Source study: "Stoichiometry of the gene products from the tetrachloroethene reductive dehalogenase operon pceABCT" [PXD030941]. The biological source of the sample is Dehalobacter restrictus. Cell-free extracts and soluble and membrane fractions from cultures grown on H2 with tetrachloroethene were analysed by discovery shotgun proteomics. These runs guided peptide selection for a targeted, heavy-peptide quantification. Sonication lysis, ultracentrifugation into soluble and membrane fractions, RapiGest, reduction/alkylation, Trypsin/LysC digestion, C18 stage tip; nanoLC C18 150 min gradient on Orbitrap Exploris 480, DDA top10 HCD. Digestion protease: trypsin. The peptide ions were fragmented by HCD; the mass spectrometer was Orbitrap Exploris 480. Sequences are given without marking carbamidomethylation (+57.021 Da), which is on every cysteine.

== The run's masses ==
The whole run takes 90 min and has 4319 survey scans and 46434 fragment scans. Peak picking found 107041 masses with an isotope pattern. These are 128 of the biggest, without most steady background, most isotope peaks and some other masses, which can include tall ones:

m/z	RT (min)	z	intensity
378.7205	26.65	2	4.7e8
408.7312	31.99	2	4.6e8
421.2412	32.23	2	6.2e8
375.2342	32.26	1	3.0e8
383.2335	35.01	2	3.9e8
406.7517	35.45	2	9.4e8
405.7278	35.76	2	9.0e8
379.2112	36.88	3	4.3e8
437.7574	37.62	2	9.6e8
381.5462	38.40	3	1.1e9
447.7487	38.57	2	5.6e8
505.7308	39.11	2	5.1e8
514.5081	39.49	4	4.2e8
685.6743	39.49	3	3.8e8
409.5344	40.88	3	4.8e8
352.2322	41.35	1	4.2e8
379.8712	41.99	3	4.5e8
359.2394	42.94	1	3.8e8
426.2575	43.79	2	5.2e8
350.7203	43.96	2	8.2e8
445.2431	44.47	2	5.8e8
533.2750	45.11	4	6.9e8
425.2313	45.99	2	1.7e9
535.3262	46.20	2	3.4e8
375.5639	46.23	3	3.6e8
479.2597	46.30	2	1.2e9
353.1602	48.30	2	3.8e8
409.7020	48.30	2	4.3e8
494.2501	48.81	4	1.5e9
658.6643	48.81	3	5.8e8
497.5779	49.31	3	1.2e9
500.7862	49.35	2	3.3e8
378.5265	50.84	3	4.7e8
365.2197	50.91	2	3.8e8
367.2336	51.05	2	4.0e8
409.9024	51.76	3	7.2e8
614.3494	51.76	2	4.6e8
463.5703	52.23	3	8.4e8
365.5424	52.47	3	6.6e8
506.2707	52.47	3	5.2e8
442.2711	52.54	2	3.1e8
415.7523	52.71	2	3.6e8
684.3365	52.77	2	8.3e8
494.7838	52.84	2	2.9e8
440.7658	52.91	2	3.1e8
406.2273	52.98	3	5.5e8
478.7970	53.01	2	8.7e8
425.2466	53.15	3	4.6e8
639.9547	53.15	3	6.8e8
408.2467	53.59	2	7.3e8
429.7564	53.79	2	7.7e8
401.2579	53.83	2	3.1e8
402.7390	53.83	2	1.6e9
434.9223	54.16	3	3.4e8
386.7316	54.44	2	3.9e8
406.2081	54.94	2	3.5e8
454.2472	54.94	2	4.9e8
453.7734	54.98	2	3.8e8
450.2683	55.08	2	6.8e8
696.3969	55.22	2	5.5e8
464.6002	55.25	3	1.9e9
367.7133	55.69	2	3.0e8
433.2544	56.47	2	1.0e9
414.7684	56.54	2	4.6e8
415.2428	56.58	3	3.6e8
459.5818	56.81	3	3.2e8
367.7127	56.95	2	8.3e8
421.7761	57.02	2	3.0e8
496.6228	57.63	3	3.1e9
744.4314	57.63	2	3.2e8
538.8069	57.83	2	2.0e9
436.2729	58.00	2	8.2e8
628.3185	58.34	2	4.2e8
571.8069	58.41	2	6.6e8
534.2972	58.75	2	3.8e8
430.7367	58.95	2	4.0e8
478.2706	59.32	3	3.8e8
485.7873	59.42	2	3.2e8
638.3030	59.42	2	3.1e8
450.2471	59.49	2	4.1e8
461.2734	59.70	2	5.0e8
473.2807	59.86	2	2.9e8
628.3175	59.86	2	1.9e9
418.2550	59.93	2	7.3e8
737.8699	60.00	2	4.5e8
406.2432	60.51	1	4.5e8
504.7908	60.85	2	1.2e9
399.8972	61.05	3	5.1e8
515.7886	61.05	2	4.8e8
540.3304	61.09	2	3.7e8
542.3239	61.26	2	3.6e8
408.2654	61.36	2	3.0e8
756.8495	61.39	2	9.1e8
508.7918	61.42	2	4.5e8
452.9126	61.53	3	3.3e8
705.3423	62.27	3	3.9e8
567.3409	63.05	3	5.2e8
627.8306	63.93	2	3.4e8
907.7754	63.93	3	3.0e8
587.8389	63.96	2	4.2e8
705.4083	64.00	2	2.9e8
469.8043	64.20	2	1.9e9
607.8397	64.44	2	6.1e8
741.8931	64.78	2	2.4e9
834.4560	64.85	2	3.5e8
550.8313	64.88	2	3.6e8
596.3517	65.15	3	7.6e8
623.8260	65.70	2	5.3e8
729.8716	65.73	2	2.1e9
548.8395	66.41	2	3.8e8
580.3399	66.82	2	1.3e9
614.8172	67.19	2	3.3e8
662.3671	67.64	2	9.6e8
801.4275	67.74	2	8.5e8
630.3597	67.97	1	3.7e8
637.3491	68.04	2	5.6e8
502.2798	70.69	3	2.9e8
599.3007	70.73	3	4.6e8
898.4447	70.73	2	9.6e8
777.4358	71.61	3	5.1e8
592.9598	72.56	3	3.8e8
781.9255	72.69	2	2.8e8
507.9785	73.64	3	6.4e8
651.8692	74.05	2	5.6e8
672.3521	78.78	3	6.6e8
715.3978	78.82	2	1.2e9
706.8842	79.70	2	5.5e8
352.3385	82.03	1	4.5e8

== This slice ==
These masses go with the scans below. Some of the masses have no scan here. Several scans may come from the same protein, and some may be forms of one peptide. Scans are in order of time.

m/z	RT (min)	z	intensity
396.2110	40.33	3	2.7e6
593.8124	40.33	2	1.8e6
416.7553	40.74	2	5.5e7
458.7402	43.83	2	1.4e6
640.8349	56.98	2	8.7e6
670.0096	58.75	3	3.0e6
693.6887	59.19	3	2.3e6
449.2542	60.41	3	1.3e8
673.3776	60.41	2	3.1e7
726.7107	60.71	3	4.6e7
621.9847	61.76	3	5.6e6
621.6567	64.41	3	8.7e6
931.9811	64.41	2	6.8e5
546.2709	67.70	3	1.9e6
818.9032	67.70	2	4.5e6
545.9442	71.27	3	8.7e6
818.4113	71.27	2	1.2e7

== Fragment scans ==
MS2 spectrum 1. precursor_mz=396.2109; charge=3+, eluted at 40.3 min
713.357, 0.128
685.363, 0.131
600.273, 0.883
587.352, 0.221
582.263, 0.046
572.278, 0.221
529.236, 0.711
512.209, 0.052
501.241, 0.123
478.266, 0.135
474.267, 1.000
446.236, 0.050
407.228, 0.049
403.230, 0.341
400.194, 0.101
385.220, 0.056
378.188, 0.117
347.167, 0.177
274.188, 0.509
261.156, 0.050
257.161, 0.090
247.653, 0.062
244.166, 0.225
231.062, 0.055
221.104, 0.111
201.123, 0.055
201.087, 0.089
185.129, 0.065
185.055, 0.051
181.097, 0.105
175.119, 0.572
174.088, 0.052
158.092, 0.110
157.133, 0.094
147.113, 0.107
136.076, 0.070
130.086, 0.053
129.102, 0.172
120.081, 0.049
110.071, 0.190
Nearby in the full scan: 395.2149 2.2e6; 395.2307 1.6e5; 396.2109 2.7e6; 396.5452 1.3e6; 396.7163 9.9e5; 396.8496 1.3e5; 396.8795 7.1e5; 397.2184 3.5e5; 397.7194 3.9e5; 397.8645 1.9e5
Possible peptides: {"NREEALAEVR": "99%"}
Source protein: DUF1015 family protein (GQ588_01345, A0A857DFU2)
Peak identities:
713.357, 0.128 b6
685.363, 0.131 a6
600.273, 0.883 b5
587.352, 0.221 y5
582.263, 0.046 b5-H2O
572.278, 0.221 a5
529.236, 0.711 b4
512.209, 0.052 b4-NH3
501.241, 0.123 a4
478.266, 0.135 ?
474.267, 1.000 y4
446.236, 0.050 ?
407.228, 0.049 ?
403.230, 0.341 y3
400.194, 0.101 b3
385.220, 0.056 y3-H2O
378.188, 0.117 ?
347.167, 0.177 ?
274.188, 0.509 y2
261.156, 0.050 ?
257.161, 0.090 y2-NH3
247.653, 0.062 ?
244.166, 0.225 ?
231.062, 0.055 ?
221.104, 0.111 ?
201.123, 0.055 ?
201.087, 0.089 internal-EA
185.129, 0.065 internal-AL
185.055, 0.051 ?
181.097, 0.105 ?
175.119, 0.572 y1
174.088, 0.052 ?
158.092, 0.110 y1-NH3
157.133, 0.094 internal-AL-CO
147.113, 0.107 ?
136.076, 0.070 ?
130.086, 0.053 ?
129.102, 0.172 ?
120.081, 0.049 ?
110.071, 0.190 ?

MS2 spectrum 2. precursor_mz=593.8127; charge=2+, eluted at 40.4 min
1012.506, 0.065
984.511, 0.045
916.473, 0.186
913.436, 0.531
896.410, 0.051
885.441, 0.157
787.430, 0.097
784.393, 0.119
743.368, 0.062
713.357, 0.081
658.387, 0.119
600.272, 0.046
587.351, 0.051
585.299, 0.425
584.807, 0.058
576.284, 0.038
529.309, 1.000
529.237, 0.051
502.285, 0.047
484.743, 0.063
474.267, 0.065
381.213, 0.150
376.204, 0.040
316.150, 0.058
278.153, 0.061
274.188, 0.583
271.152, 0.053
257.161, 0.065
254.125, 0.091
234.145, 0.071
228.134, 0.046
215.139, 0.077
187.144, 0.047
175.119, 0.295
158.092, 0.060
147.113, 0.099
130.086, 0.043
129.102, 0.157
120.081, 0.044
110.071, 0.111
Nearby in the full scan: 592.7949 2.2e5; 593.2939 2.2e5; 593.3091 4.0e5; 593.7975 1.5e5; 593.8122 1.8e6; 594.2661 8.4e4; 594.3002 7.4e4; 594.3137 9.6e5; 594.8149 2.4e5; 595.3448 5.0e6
The same neutral mass as scan 1, in a different charge state and at about the same time. The peaks in common include scan 1's b4, b5, b6, y1, y2, y4 and y5.
Possible peptides: {"NREEALAEVR": "99%"}
Source protein: DUF1015 family protein (GQ588_01345, A0A857DFU2)
Peak identities:
1012.506, 0.065 b9
984.511, 0.045 a9
916.473, 0.186 y8
913.436, 0.531 b8
896.410, 0.051 b8-NH3
885.441, 0.157 a8
787.430, 0.097 y7
784.393, 0.119 b7
743.368, 0.062 ?
713.357, 0.081 b6
658.387, 0.119 y6
600.272, 0.046 b5
587.351, 0.051 y5
585.299, 0.425 parent-NH3^2+
584.807, 0.058 parent-H2O^2+
576.284, 0.038 ?
529.309, 1.000 ?
529.237, 0.051 b4
502.285, 0.047 ?
484.743, 0.063 ?
474.267, 0.065 y4
381.213, 0.150 ?
376.204, 0.040 ?
316.150, 0.058 ?
278.153, 0.061 ?
274.188, 0.583 y2
271.152, 0.053 b2
257.161, 0.065 y2-NH3
254.125, 0.091 b2-NH3
234.145, 0.071 ?
228.134, 0.046 ?
215.139, 0.077 ?
187.144, 0.047 ?
175.119, 0.295 y1
158.092, 0.060 y1-NH3
147.113, 0.099 ?
130.086, 0.043 ?
129.102, 0.157 ?
120.081, 0.044 ?
110.071, 0.111 ?

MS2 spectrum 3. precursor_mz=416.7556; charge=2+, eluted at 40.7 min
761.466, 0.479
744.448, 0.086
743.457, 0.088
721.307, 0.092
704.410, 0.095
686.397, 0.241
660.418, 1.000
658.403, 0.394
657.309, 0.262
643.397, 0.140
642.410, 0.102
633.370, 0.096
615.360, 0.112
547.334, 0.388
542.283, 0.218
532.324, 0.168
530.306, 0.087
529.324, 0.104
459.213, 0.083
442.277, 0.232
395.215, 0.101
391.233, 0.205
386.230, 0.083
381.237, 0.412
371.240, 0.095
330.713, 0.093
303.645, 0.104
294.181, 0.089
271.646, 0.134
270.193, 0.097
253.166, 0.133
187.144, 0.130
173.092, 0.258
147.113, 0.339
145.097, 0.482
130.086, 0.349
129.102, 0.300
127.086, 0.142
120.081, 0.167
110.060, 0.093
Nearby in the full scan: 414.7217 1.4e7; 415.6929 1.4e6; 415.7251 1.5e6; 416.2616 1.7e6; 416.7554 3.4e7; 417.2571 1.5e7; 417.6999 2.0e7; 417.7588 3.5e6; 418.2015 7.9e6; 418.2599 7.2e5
Possible peptides: {"ATIRPFK": "99%"}
Source protein: DUF1015 family protein (GQ588_01345, A0A857DFU2)
Peak identities:
761.466, 0.479 y6
744.448, 0.086 ?
743.457, 0.088 y6-H2O
721.307, 0.092 ?
704.410, 0.095 ?
686.397, 0.241 b6
660.418, 1.000 y5
658.403, 0.394 a6
657.309, 0.262 ?
643.397, 0.140 y5-NH3
642.410, 0.102 ?
633.370, 0.096 ?
615.360, 0.112 ?
547.334, 0.388 y4
542.283, 0.218 ?
532.324, 0.168 ?
530.306, 0.087 y4-NH3
529.324, 0.104 y4-H2O
459.213, 0.083 ?
442.277, 0.232 b4
395.215, 0.101 ?
391.233, 0.205 y3
386.230, 0.083 ?
381.237, 0.412 y6^2+
371.240, 0.095 internal-TIR
330.713, 0.093 y5^2+
303.645, 0.104 ?
294.181, 0.089 y2
271.646, 0.134 ?
270.193, 0.097 internal-IR
253.166, 0.133 ?
187.144, 0.130 ?
173.092, 0.258 b2
147.113, 0.339 y1
145.097, 0.482 a2
130.086, 0.349 y1-NH3
129.102, 0.300 y1-H2O
127.086, 0.142 ?
120.081, 0.167 imm F
110.060, 0.093 ?

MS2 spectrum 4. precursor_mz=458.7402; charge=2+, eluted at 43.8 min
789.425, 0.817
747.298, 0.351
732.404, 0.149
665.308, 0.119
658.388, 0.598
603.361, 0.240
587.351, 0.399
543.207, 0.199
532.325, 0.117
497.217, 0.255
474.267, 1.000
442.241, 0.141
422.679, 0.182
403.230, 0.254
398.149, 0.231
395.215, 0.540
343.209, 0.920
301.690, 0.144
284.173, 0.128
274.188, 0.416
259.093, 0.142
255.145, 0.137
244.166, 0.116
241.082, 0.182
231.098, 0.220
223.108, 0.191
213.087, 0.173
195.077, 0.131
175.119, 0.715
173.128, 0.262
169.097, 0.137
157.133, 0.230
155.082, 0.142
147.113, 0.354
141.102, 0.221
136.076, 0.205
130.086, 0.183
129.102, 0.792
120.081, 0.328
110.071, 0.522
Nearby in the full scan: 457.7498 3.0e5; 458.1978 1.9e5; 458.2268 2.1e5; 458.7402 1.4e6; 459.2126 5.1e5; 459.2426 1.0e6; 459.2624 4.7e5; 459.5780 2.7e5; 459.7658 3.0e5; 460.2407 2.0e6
Against scan 2, the neutral mass is about 270.14 Da lighter. The peaks in common include that scan's y1, y2, y4, y5 and y6. Moved by the same mass: that scan's b4 to 259.09 (b2 here).
Possible peptides: {"EEALAEVR": "98%"}
Source protein: DUF1015 family protein (GQ588_01345, A0A857DFU2)
Peak identities:
789.425, 0.817 ?
747.298, 0.351 ?
732.404, 0.149 ?
665.308, 0.119 ?
658.388, 0.598 y6
603.361, 0.240 ?
587.351, 0.399 y5
543.207, 0.199 ?
532.325, 0.117 ?
497.217, 0.255 ?
474.267, 1.000 y4
442.241, 0.141 ?
422.679, 0.182 ?
403.230, 0.254 y3
398.149, 0.231 ?
395.215, 0.540 ?
343.209, 0.920 ?
301.690, 0.144 ?
284.173, 0.128 ?
274.188, 0.416 y2
259.093, 0.142 b2
255.145, 0.137 ?
244.166, 0.116 ?
241.082, 0.182 b2-H2O
231.098, 0.220 a2
223.108, 0.191 ?
213.087, 0.173 ?
195.077, 0.131 ?
175.119, 0.715 y1
173.128, 0.262 ?
169.097, 0.137 ?
157.133, 0.230 ?
155.082, 0.142 ?
147.113, 0.354 ?
141.102, 0.221 ?
136.076, 0.205 ?
130.086, 0.183 ?
129.102, 0.792 ?
120.081, 0.328 ?
110.071, 0.522 ?

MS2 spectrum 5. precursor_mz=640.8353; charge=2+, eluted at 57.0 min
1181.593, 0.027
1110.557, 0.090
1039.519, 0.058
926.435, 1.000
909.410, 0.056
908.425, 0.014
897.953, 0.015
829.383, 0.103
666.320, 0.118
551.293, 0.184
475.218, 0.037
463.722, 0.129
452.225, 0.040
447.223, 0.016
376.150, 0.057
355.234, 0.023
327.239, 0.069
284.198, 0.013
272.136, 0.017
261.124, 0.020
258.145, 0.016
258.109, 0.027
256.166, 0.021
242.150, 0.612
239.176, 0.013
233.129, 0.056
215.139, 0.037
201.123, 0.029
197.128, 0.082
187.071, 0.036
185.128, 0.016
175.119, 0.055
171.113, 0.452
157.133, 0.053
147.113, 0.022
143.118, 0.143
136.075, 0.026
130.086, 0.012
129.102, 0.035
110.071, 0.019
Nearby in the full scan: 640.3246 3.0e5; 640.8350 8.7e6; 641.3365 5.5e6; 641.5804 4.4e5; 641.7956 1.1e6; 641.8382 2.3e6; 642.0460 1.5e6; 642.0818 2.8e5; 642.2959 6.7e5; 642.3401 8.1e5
Possible peptides: {"VAALPYDVYNR": "99%"}
Source protein: DUF1015 family protein (GQ588_01345, A0A857DFU2)
Peak identities:
1181.593, 0.027 y10
1110.557, 0.090 y9
1039.519, 0.058 y8
926.435, 1.000 y7
909.410, 0.056 y7-NH3
908.425, 0.014 y7-H2O
897.953, 0.015 ?
829.383, 0.103 y6
666.320, 0.118 y5
551.293, 0.184 y4
475.218, 0.037 internal-PYDV
463.722, 0.129 y7^2+
452.225, 0.040 y3
447.223, 0.016 ?
376.150, 0.057 internal-PYD
355.234, 0.023 b4
327.239, 0.069 a4
284.198, 0.013 ?
272.136, 0.017 y2-NH3
261.124, 0.020 internal-PY
258.145, 0.016 ?
258.109, 0.027 ?
256.166, 0.021 internal-AAL
242.150, 0.612 b3
239.176, 0.013 ?
233.129, 0.056 internal-PY-CO
215.139, 0.037 ?
201.123, 0.029 ?
197.128, 0.082 ?
187.071, 0.036 ?
185.128, 0.016 internal-AL
175.119, 0.055 y1
171.113, 0.452 b2
157.133, 0.053 internal-AL-CO
147.113, 0.022 ?
143.118, 0.143 a2
136.075, 0.026 imm Y
130.086, 0.012 ?
129.102, 0.035 ?
110.071, 0.019 ?

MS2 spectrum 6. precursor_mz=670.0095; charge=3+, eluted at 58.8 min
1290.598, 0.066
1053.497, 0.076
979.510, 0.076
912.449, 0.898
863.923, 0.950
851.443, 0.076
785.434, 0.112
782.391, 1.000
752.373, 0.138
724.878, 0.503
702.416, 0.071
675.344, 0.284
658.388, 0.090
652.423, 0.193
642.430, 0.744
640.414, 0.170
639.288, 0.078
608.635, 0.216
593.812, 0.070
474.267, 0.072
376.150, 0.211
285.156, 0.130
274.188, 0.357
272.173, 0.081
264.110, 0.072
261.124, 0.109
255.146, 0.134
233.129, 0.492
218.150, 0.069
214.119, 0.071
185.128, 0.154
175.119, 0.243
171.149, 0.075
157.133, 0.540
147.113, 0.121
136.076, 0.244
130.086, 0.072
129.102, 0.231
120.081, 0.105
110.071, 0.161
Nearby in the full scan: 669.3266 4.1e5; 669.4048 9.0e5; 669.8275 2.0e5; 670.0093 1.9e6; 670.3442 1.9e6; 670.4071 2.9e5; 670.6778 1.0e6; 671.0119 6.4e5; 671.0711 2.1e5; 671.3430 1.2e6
Relative to scan 1, this peptide measures about 821.40 Da heavier. Recurring here: that scan's y1, y2 and y4.
Possible peptides: {"ALPYDVYNREEALAEVR": "99%"}
Source protein: DUF1015 family protein (GQ588_01345, A0A857DFU2)
Peak identities:
1290.598, 0.066 ?
1053.497, 0.076 ?
979.510, 0.076 ?
912.449, 0.898 y15^2+
863.923, 0.950 y14^2+
851.443, 0.076 ?
785.434, 0.112 ?
782.391, 1.000 y13^2+
752.373, 0.138 ?
724.878, 0.503 y12^2+
702.416, 0.071 ?
675.344, 0.284 y11^2+
658.388, 0.090 y6
652.423, 0.193 ?
642.430, 0.744 ?
640.414, 0.170 ?
639.288, 0.078 ?
608.635, 0.216 y15^3+
593.812, 0.070 y10^2+
474.267, 0.072 y4
376.150, 0.211 internal-PYD
285.156, 0.130 ?
274.188, 0.357 y2
272.173, 0.081 ?
264.110, 0.072 ?
261.124, 0.109 internal-PY
255.146, 0.134 ?
233.129, 0.492 internal-PY-CO
218.150, 0.069 ?
214.119, 0.071 ?
185.128, 0.154 b2
175.119, 0.243 y1
171.149, 0.075 ?
157.133, 0.540 a2
147.113, 0.121 ?
136.076, 0.244 imm Y
130.086, 0.072 ?
129.102, 0.231 ?
120.081, 0.105 ?
110.071, 0.161 ?

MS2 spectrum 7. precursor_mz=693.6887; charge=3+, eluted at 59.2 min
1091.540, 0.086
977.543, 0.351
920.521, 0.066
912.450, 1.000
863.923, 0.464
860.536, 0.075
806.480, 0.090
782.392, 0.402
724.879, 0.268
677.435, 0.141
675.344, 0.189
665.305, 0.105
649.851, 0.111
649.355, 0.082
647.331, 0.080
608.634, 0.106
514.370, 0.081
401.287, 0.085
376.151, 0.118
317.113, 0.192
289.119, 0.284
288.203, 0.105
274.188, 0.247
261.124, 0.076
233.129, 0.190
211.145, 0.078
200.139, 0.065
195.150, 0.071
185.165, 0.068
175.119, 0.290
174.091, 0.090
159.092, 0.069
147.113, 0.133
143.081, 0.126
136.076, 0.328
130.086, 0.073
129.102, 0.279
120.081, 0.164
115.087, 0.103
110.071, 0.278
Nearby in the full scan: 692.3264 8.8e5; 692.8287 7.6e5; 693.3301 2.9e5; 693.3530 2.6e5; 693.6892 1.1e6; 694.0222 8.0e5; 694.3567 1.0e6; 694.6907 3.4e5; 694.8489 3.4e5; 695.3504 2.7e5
Compared with scan 6, the neutral mass is about 71.04 Da heavier. Recurring here: scan 6's y1, y2, y11^2+, y12^2+, y13^2+, y14^2+, y15^2+ and y15^3+.
Possible peptides: {"AALPYDVYNREEALAEVR": "90%"}
Source protein: DUF1015 family protein (GQ588_01345, A0A857DFU2)
Peak identities:
1091.540, 0.086 ?
977.543, 0.351 ?
920.521, 0.066 ?
912.450, 1.000 y15^2+
863.923, 0.464 y14^2+
860.536, 0.075 ?
806.480, 0.090 ?
782.392, 0.402 y13^2+
724.879, 0.268 y12^2+
677.435, 0.141 ?
675.344, 0.189 y11^2+
665.305, 0.105 ?
649.851, 0.111 ?
649.355, 0.082 ?
647.331, 0.080 ?
608.634, 0.106 y15^3+
514.370, 0.081 ?
401.287, 0.085 ?
376.151, 0.118 internal-PYD
317.113, 0.192 ?
289.119, 0.284 ?
288.203, 0.105 ?
274.188, 0.247 y2
261.124, 0.076 internal-PY
233.129, 0.190 internal-PY-CO
211.145, 0.078 internal-LP
200.139, 0.065 ?
195.150, 0.071 ?
185.165, 0.068 ?
175.119, 0.290 y1
174.091, 0.090 ?
159.092, 0.069 ?
147.113, 0.133 ?
143.081, 0.126 b2
136.076, 0.328 imm Y
130.086, 0.073 ?
129.102, 0.279 ?
120.081, 0.164 ?
115.087, 0.103 a2
110.071, 0.278 ?

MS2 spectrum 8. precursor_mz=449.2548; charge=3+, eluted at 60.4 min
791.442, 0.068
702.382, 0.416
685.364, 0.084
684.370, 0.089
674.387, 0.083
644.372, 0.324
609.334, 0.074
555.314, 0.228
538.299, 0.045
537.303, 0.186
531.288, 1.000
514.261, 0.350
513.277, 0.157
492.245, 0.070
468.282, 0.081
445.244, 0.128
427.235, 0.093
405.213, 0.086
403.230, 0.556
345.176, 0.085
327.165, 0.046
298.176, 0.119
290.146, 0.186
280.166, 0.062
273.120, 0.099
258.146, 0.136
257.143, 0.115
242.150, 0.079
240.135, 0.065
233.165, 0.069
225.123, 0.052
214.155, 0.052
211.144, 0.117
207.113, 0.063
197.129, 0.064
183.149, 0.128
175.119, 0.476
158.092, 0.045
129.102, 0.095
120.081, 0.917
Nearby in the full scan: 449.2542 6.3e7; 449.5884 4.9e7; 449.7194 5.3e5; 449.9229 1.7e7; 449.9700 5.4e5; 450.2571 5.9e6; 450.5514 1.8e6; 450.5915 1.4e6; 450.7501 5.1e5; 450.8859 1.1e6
Possible peptides: {"KEPLSFLQIDR": "99%"}
Source protein: DUF1015 family protein (GQ588_01345, A0A857DFU2)
Peak identities:
791.442, 0.068 y6
702.382, 0.416 b6
685.364, 0.084 ?
684.370, 0.089 b6-H2O
674.387, 0.083 a6
644.372, 0.324 y5
609.334, 0.074 y10^2+
555.314, 0.228 b5
538.299, 0.045 ?
537.303, 0.186 b5-H2O
531.288, 1.000 y4
514.261, 0.350 y4-NH3
513.277, 0.157 y4-H2O
492.245, 0.070 ?
468.282, 0.081 b4
445.244, 0.128 internal-PLSF
427.235, 0.093 ?
405.213, 0.086 ?
403.230, 0.556 y3
345.176, 0.085 ?
327.165, 0.046 ?
298.176, 0.119 internal-PLS
290.146, 0.186 y2
280.166, 0.062 internal-PLS-H2O
273.120, 0.099 y2-NH3
258.146, 0.136 b2
257.143, 0.115 y4-H2O^2+
242.150, 0.079 internal-LQ
240.135, 0.065 b2-H2O
233.165, 0.069 ?
225.123, 0.052 ?
214.155, 0.052 internal-LQ-CO
211.144, 0.117 internal-PL
207.113, 0.063 ?
197.129, 0.064 ?
183.149, 0.128 internal-PL-CO
175.119, 0.476 y1
158.092, 0.045 y1-NH3
129.102, 0.095 ?
120.081, 0.917 imm F

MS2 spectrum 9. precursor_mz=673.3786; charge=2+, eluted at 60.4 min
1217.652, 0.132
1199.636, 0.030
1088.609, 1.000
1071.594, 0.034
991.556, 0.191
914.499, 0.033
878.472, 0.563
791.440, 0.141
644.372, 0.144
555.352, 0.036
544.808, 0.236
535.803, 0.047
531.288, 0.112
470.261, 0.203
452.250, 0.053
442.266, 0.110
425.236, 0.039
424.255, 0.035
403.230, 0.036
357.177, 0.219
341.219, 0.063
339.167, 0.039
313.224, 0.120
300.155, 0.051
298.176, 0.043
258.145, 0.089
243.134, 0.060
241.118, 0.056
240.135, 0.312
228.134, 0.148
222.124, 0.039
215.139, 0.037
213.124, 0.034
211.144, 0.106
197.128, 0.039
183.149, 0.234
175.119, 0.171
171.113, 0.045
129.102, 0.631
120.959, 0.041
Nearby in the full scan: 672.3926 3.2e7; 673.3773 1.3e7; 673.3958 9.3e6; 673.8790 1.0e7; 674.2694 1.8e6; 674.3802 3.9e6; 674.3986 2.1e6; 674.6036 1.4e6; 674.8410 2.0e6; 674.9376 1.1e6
Same neutral mass as scan 8, at another charge and at about the same time. The peaks in common include scan 8's b2, y1, y3, y4, y5 and y6.
Possible peptides: {"KEPLSFLQIDR": "99%"}
Source protein: DUF1015 family protein (GQ588_01345, A0A857DFU2)
Peak identities:
1217.652, 0.132 y10
1199.636, 0.030 y10-H2O
1088.609, 1.000 y9
1071.594, 0.034 ?
991.556, 0.191 y8
914.499, 0.033 ?
878.472, 0.563 y7
791.440, 0.141 y6
644.372, 0.144 y5
555.352, 0.036 ?
544.808, 0.236 y9^2+
535.803, 0.047 y9-H2O^2+
531.288, 0.112 y4
470.261, 0.203 internal-LQID
452.250, 0.053 ?
442.266, 0.110 ?
425.236, 0.039 ?
424.255, 0.035 ?
403.230, 0.036 y3
357.177, 0.219 internal-QID
341.219, 0.063 ?
339.167, 0.039 ?
313.224, 0.120 ?
300.155, 0.051 ?
298.176, 0.043 internal-PLS
258.145, 0.089 b2
243.134, 0.060 ?
241.118, 0.056 b2-NH3
240.135, 0.312 b2-H2O
228.134, 0.148 ?
222.124, 0.039 ?
215.139, 0.037 ?
213.124, 0.034 ?
211.144, 0.106 internal-PL
197.128, 0.039 ?
183.149, 0.234 internal-PL-CO
175.119, 0.171 y1
171.113, 0.045 ?
129.102, 0.631 ?
120.959, 0.041 ?

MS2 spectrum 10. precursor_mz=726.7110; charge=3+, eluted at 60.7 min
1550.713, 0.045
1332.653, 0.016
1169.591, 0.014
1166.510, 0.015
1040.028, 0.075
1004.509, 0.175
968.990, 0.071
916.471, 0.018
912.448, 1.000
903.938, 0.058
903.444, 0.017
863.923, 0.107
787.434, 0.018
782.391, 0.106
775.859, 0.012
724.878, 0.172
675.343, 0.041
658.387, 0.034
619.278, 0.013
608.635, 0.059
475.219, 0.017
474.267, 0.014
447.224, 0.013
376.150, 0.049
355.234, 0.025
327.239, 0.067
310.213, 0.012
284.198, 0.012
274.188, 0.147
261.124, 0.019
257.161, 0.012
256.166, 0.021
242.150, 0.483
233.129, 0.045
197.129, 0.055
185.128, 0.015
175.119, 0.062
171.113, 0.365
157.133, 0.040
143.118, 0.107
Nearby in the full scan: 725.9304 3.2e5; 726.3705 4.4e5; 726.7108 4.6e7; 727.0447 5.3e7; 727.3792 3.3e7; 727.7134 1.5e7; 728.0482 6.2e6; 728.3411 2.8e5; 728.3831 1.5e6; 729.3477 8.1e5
Compared with scan 7, this peptide measures about 99.07 Da heavier. The peaks in common include scan 7's y1, y2, y11^2+, y12^2+, y13^2+, y14^2+ and y15^2+. Moved by the same mass: scan 7's b2 to 242.15 (b3 here).
Possible peptides: {"VAALPYDVYNREEALAEVR": "99%"}
Source protein: DUF1015 family protein (GQ588_01345, A0A857DFU2)
Peak identities:
1550.713, 0.045 ?
1332.653, 0.016 y11-NH3
1169.591, 0.014 y10-NH3
1166.510, 0.015 ?
1040.028, 0.075 y18^2+
1004.509, 0.175 y17^2+
968.990, 0.071 y16^2+
916.471, 0.018 y8
912.448, 1.000 y15^2+
903.938, 0.058 y15-NH3^2+
903.444, 0.017 y15-H2O^2+
863.923, 0.107 y14^2+
787.434, 0.018 y7
782.391, 0.106 y13^2+
775.859, 0.012 ?
724.878, 0.172 y12^2+
675.343, 0.041 y11^2+
658.387, 0.034 y6
619.278, 0.013 ?
608.635, 0.059 ?
475.219, 0.017 internal-PYDV
474.267, 0.014 y4
447.224, 0.013 ?
376.150, 0.049 internal-PYD
355.234, 0.025 b4
327.239, 0.067 a4
310.213, 0.012 ?
284.198, 0.012 ?
274.188, 0.147 y2
261.124, 0.019 internal-PY
257.161, 0.012 y2-NH3
256.166, 0.021 internal-AAL
242.150, 0.483 b3
233.129, 0.045 internal-PY-CO
197.129, 0.055 ?
185.128, 0.015 internal-AL
175.119, 0.062 y1
171.113, 0.365 b2
157.133, 0.040 internal-AL-CO
143.118, 0.107 a2

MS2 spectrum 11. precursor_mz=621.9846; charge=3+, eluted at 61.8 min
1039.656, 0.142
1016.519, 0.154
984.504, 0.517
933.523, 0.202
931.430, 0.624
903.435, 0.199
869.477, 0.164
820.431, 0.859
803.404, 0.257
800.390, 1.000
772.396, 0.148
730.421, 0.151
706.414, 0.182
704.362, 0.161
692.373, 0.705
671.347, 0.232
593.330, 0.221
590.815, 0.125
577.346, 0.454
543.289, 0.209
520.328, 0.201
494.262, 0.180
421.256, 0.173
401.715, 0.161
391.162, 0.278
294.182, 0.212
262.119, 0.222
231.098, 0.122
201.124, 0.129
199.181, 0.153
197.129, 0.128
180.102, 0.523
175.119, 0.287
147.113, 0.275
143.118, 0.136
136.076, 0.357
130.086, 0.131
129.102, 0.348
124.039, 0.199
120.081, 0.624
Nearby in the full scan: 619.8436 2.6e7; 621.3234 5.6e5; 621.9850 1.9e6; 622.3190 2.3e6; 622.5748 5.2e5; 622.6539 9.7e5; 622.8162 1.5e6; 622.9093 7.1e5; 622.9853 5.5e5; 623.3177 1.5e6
Possible peptides: {"ARDSLQEMIQN(deam)GVFVR": "99%"}
Source protein: DUF1015 family protein (GQ588_01345, A0A857DFU2)
Peak identities:
1039.656, 0.142 ?
1016.519, 0.154 ?
984.504, 0.517 ?
933.523, 0.202 y8
931.430, 0.624 b8
903.435, 0.199 a8
869.477, 0.164 ?
820.431, 0.859 y7
803.404, 0.257 y7-NH3
800.390, 1.000 b7
772.396, 0.148 a7
730.421, 0.151 ?
706.414, 0.182 ?
704.362, 0.161 ?
692.373, 0.705 y6
671.347, 0.232 b6
593.330, 0.221 ?
590.815, 0.125 ?
577.346, 0.454 y5
543.289, 0.209 b5
520.328, 0.201 y4
494.262, 0.180 ?
421.256, 0.173 y3
401.715, 0.161 ?
391.162, 0.278 ?
294.182, 0.212 ?
262.119, 0.222 ?
231.098, 0.122 ?
201.124, 0.129 internal-SL
199.181, 0.153 ?
197.129, 0.128 ?
180.102, 0.523 ?
175.119, 0.287 y1
147.113, 0.275 ?
143.118, 0.136 ?
136.076, 0.357 ?
130.086, 0.131 ?
129.102, 0.348 ?
124.039, 0.199 ?
120.081, 0.624 imm F

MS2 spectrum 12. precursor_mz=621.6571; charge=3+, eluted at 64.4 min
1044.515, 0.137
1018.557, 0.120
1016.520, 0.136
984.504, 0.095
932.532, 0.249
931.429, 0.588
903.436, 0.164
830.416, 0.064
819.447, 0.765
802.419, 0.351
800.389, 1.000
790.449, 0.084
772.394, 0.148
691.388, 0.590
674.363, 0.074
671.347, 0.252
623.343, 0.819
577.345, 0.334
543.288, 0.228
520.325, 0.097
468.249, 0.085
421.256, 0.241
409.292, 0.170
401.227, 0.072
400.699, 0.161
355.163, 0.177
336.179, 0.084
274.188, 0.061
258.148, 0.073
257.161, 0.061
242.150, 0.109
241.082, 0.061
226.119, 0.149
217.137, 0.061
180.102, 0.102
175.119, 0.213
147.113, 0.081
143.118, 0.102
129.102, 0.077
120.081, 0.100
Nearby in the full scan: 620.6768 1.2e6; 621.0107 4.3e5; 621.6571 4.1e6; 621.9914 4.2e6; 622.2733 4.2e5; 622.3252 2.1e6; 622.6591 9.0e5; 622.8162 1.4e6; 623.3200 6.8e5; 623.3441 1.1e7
Relative to scan 11, this peptide measures about 0.98 Da lighter. Shared peaks include scan 11's b5, b6, b7, b8, y1, y3, y4 and y5. Moved by the same mass: that scan's y6 to 691.39, y7 to 819.45, y8 to 932.53.
Possible peptides: {"ARDSLQEMIQNGVFVR": "99%"}
Source protein: DUF1015 family protein (GQ588_01345, A0A857DFU2)
Peak identities:
1044.515, 0.137 b9
1018.557, 0.120 ?
1016.520, 0.136 a9
984.504, 0.095 ?
932.532, 0.249 y8
931.429, 0.588 b8
903.436, 0.164 a8
830.416, 0.064 ?
819.447, 0.765 y7
802.419, 0.351 y7-NH3
800.389, 1.000 b7
790.449, 0.084 ?
772.394, 0.148 a7
691.388, 0.590 y6
674.363, 0.074 y6-NH3
671.347, 0.252 b6
623.343, 0.819 ?
577.345, 0.334 y5
543.288, 0.228 b5
520.325, 0.097 y4
468.249, 0.085 ?
421.256, 0.241 y3
409.292, 0.170 ?
401.227, 0.072 ?
400.699, 0.161 b7^2+
355.163, 0.177 ?
336.179, 0.084 b6^2+
274.188, 0.061 y2
258.148, 0.073 ?
257.161, 0.061 y2-NH3
242.150, 0.109 internal-LQ
241.082, 0.061 ?
226.119, 0.149 ?
217.137, 0.061 ?
180.102, 0.102 ?
175.119, 0.213 y1
147.113, 0.081 ?
143.118, 0.102 ?
129.102, 0.077 ?
120.081, 0.100 imm F

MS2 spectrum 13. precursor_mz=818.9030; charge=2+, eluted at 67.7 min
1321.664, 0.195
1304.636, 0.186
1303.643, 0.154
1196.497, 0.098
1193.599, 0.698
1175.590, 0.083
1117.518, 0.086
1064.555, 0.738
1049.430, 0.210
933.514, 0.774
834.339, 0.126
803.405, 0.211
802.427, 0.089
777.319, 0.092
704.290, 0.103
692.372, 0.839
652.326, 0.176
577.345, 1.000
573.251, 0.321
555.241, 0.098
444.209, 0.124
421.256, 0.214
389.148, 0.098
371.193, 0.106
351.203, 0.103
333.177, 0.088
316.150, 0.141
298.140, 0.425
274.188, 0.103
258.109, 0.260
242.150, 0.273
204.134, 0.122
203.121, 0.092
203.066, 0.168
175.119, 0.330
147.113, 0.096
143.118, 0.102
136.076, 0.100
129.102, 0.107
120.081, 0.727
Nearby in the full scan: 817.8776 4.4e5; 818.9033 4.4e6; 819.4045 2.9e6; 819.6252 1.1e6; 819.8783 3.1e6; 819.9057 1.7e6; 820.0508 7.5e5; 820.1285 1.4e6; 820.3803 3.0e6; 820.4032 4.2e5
Against scan 11, the neutral mass is about 227.14 Da lighter. The peaks in common include that scan's y1, y3, y5, y6 and y8. Shifted by that mass: scan 11's b5 to 316.15 (b3 here), b6 to 444.21 (b4 here), b7 to 573.25 (b5 here), b8 to 704.29 (b6 here).
Possible peptides: {"DSLQEMIQN(deam)GVFVR": "99%"}
Source protein: DUF1015 family protein (GQ588_01345, A0A857DFU2)
Peak identities:
1321.664, 0.195 y11
1304.636, 0.186 y11-NH3
1303.643, 0.154 y11-H2O
1196.497, 0.098 ?
1193.599, 0.698 y10
1175.590, 0.083 y10-H2O
1117.518, 0.086 ?
1064.555, 0.738 y9
1049.430, 0.210 ?
933.514, 0.774 y8
834.339, 0.126 ?
803.405, 0.211 y7-NH3
802.427, 0.089 ?
777.319, 0.092 ?
704.290, 0.103 b6
692.372, 0.839 y6
652.326, 0.176 y11-H2O^2+
577.345, 1.000 y5
573.251, 0.321 b5
555.241, 0.098 b5-H2O
444.209, 0.124 b4
421.256, 0.214 y3
389.148, 0.098 internal-QEM
371.193, 0.106 internal-LQE
351.203, 0.103 ?
333.177, 0.088 ?
316.150, 0.141 b3
298.140, 0.425 b3-H2O
274.188, 0.103 y2
258.109, 0.260 internal-QE
242.150, 0.273 internal-LQ
204.134, 0.122 ?
203.121, 0.092 ?
203.066, 0.168 b2
175.119, 0.330 y1
147.113, 0.096 ?
143.118, 0.102 ?
136.076, 0.100 ?
129.102, 0.107 ?
120.081, 0.727 imm F

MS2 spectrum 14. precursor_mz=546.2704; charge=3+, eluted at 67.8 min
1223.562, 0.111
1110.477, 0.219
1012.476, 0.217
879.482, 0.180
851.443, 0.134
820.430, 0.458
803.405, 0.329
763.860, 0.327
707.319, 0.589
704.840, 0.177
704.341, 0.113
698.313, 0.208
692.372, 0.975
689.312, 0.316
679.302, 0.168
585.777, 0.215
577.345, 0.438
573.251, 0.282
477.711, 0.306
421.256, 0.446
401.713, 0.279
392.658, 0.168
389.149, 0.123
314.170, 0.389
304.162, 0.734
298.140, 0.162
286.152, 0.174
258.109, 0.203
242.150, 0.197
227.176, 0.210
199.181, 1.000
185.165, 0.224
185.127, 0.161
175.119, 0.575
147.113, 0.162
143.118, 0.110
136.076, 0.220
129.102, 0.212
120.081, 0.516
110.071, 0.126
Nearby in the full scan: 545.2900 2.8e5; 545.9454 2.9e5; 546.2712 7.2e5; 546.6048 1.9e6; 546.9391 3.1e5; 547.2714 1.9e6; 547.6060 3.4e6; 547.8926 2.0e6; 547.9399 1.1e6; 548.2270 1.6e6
The same neutral mass as scan 13, in a different charge state and at about the same time. Recurring here: scan 13's b5, y1, y3, y5 and y6.
Possible peptides: {"DSLQEMIQN(deam)GVFVR": "90%"}
Source protein: DUF1015 family protein (GQ588_01345, A0A857DFU2)
Peak identities:
1223.562, 0.111 ?
1110.477, 0.219 ?
1012.476, 0.217 ?
879.482, 0.180 ?
851.443, 0.134 ?
820.430, 0.458 y7
803.405, 0.329 y7-NH3
763.860, 0.327 ?
707.319, 0.589 ?
704.840, 0.177 ?
704.341, 0.113 ?
698.313, 0.208 ?
692.372, 0.975 y6
689.312, 0.316 ?
679.302, 0.168 ?
585.777, 0.215 ?
577.345, 0.438 y5
573.251, 0.282 b5
477.711, 0.306 ?
421.256, 0.446 y3
401.713, 0.279 ?
392.658, 0.168 ?
389.149, 0.123 internal-QEM
314.170, 0.389 ?
304.162, 0.734 ?
298.140, 0.162 b3-H2O
286.152, 0.174 ?
258.109, 0.203 ?
242.150, 0.197 ?
227.176, 0.210 ?
199.181, 1.000 ?
185.165, 0.224 ?
185.127, 0.161 ?
175.119, 0.575 y1
147.113, 0.162 ?
143.118, 0.110 ?
136.076, 0.220 ?
129.102, 0.212 ?
120.081, 0.516 imm F
110.071, 0.126 ?

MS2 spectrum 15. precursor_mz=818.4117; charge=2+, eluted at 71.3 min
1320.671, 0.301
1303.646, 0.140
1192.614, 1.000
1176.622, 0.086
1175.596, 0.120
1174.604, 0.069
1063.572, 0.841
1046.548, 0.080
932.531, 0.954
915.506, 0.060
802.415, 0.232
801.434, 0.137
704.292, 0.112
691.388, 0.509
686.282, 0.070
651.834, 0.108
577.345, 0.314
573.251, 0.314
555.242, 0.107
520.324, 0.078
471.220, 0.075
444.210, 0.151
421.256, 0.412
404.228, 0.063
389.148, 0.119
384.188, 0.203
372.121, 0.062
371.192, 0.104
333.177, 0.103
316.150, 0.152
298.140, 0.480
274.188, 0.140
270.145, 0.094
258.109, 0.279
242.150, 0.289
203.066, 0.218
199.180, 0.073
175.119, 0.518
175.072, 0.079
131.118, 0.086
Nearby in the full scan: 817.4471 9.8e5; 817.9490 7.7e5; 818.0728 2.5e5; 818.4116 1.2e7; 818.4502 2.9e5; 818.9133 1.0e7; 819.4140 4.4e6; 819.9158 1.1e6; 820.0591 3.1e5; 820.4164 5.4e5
Relative to scan 14, the neutral mass is about 0.98 Da lighter. Recurring here: scan 14's b5, y1, y3 and y5. Shifted by that mass: that scan's y6 to 691.39.
Possible peptides: {"DSLQEMIQNGVFVR": "99%"}
Source protein: DUF1015 family protein (GQ588_01345, A0A857DFU2)
Peak identities:
1320.671, 0.301 y11
1303.646, 0.140 y11-NH3
1192.614, 1.000 y10
1176.622, 0.086 ?
1175.596, 0.120 y10-NH3
1174.604, 0.069 y10-H2O
1063.572, 0.841 y9
1046.548, 0.080 y9-NH3
932.531, 0.954 y8
915.506, 0.060 y8-NH3
802.415, 0.232 y7-NH3
801.434, 0.137 ?
704.292, 0.112 b6
691.388, 0.509 y6
686.282, 0.070 b6-H2O
651.834, 0.108 y11-H2O^2+
577.345, 0.314 y5
573.251, 0.314 b5
555.242, 0.107 b5-H2O
520.324, 0.078 y4
471.220, 0.075 ?
444.210, 0.151 b4
421.256, 0.412 y3
404.228, 0.063 y3-NH3
389.148, 0.119 internal-QEM
384.188, 0.203 ?
372.121, 0.062 ?
371.192, 0.104 internal-LQE
333.177, 0.103 ?
316.150, 0.152 b3
298.140, 0.480 b3-H2O
274.188, 0.140 y2
270.145, 0.094 ?
258.109, 0.279 internal-QE
242.150, 0.289 internal-LQ
203.066, 0.218 b2
199.180, 0.073 ?
175.119, 0.518 y1
175.072, 0.079 a2
131.118, 0.086 ?

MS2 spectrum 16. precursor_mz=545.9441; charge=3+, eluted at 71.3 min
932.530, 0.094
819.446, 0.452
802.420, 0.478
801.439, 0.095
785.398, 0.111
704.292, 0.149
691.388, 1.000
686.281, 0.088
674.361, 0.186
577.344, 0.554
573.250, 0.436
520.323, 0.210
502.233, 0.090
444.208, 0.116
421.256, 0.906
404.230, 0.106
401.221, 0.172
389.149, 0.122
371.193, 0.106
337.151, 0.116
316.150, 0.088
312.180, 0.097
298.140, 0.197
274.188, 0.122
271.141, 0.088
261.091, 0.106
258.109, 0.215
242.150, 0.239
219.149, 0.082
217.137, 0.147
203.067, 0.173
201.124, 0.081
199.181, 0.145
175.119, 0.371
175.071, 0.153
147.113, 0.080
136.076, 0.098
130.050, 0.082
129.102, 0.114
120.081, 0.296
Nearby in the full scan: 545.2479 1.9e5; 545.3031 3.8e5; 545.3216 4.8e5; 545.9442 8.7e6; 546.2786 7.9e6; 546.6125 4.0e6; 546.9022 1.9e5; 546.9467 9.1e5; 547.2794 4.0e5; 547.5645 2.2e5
Same neutral mass as scan 15, in a different charge state and at about the same time. Recurring here: that scan's b6, y1, y2, y3, y4, y5, y6 and y8.
Possible peptides: {"DSLQEMIQNGVFVR": "99%"}
Source protein: DUF1015 family protein (GQ588_01345, A0A857DFU2)
Peak identities:
932.530, 0.094 y8
819.446, 0.452 y7
802.420, 0.478 y7-NH3
801.439, 0.095 ?
785.398, 0.111 ?
704.292, 0.149 b6
691.388, 1.000 y6
686.281, 0.088 b6-H2O
674.361, 0.186 y6-NH3
577.344, 0.554 y5
573.250, 0.436 b5
520.323, 0.210 y4
502.233, 0.090 internal-LQEM
444.208, 0.116 b4
421.256, 0.906 y3
404.230, 0.106 y3-NH3
401.221, 0.172 ?
389.149, 0.122 internal-QEM
371.193, 0.106 internal-LQE
337.151, 0.116 ?
316.150, 0.088 b3
312.180, 0.097 ?
298.140, 0.197 b3-H2O
274.188, 0.122 y2
271.141, 0.088 internal-NGV
261.091, 0.106 internal-EM
258.109, 0.215 internal-QE
242.150, 0.239 internal-LQ
219.149, 0.082 ?
217.137, 0.147 ?
203.067, 0.173 b2
201.124, 0.081 internal-SL
199.181, 0.145 ?
175.119, 0.371 y1
175.071, 0.153 a2
147.113, 0.080 ?
136.076, 0.098 ?
130.050, 0.082 ?
129.102, 0.114 ?
120.081, 0.296 imm F

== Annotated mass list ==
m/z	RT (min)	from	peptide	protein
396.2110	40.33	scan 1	NREEALAEVR	DUF1015 family protein (A0A857DFU2)
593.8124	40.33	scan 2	NREEALAEVR	DUF1015 family protein (A0A857DFU2)
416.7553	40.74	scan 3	ATIRPFK	DUF1015 family protein (A0A857DFU2)
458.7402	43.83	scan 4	EEALAEVR	DUF1015 family protein (A0A857DFU2)
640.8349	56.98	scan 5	VAALPYDVYNR	DUF1015 family protein (A0A857DFU2)
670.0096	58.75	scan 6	ALPYDVYNREEALAEVR	DUF1015 family protein (A0A857DFU2)
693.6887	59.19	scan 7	AALPYDVYNREEALAEVR	DUF1015 family protein (A0A857DFU2)
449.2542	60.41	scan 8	KEPLSFLQIDR	DUF1015 family protein (A0A857DFU2)
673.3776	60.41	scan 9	KEPLSFLQIDR	DUF1015 family protein (A0A857DFU2)
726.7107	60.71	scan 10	VAALPYDVYNREEALAEVR	DUF1015 family protein (A0A857DFU2)
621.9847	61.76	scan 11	ARDSLQEMIQN(deam)GVFVR	DUF1015 family protein (A0A857DFU2)
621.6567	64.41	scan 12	ARDSLQEMIQNGVFVR	DUF1015 family protein (A0A857DFU2)
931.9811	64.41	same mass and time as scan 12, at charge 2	ARDSLQEMIQNGVFVR	DUF1015 family protein (A0A857DFU2)
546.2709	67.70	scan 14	DSLQEMIQN(deam)GVFVR	DUF1015 family protein (A0A857DFU2)
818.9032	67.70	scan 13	DSLQEMIQN(deam)GVFVR	DUF1015 family protein (A0A857DFU2)
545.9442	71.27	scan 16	DSLQEMIQNGVFVR	DUF1015 family protein (A0A857DFU2)
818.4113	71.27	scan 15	DSLQEMIQNGVFVR	DUF1015 family protein (A0A857DFU2)

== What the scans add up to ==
- Scans 1, 2, 3, 4, 5, 6, 7, 8, 9, 10, 11, 12, 13, 14, 15 and 16: 10 peptides of DUF1015 family protein (GQ588_01345, A0A857DFU2). These scans cover residues 2-8, 20-49 and 69-84 of its 412 residues.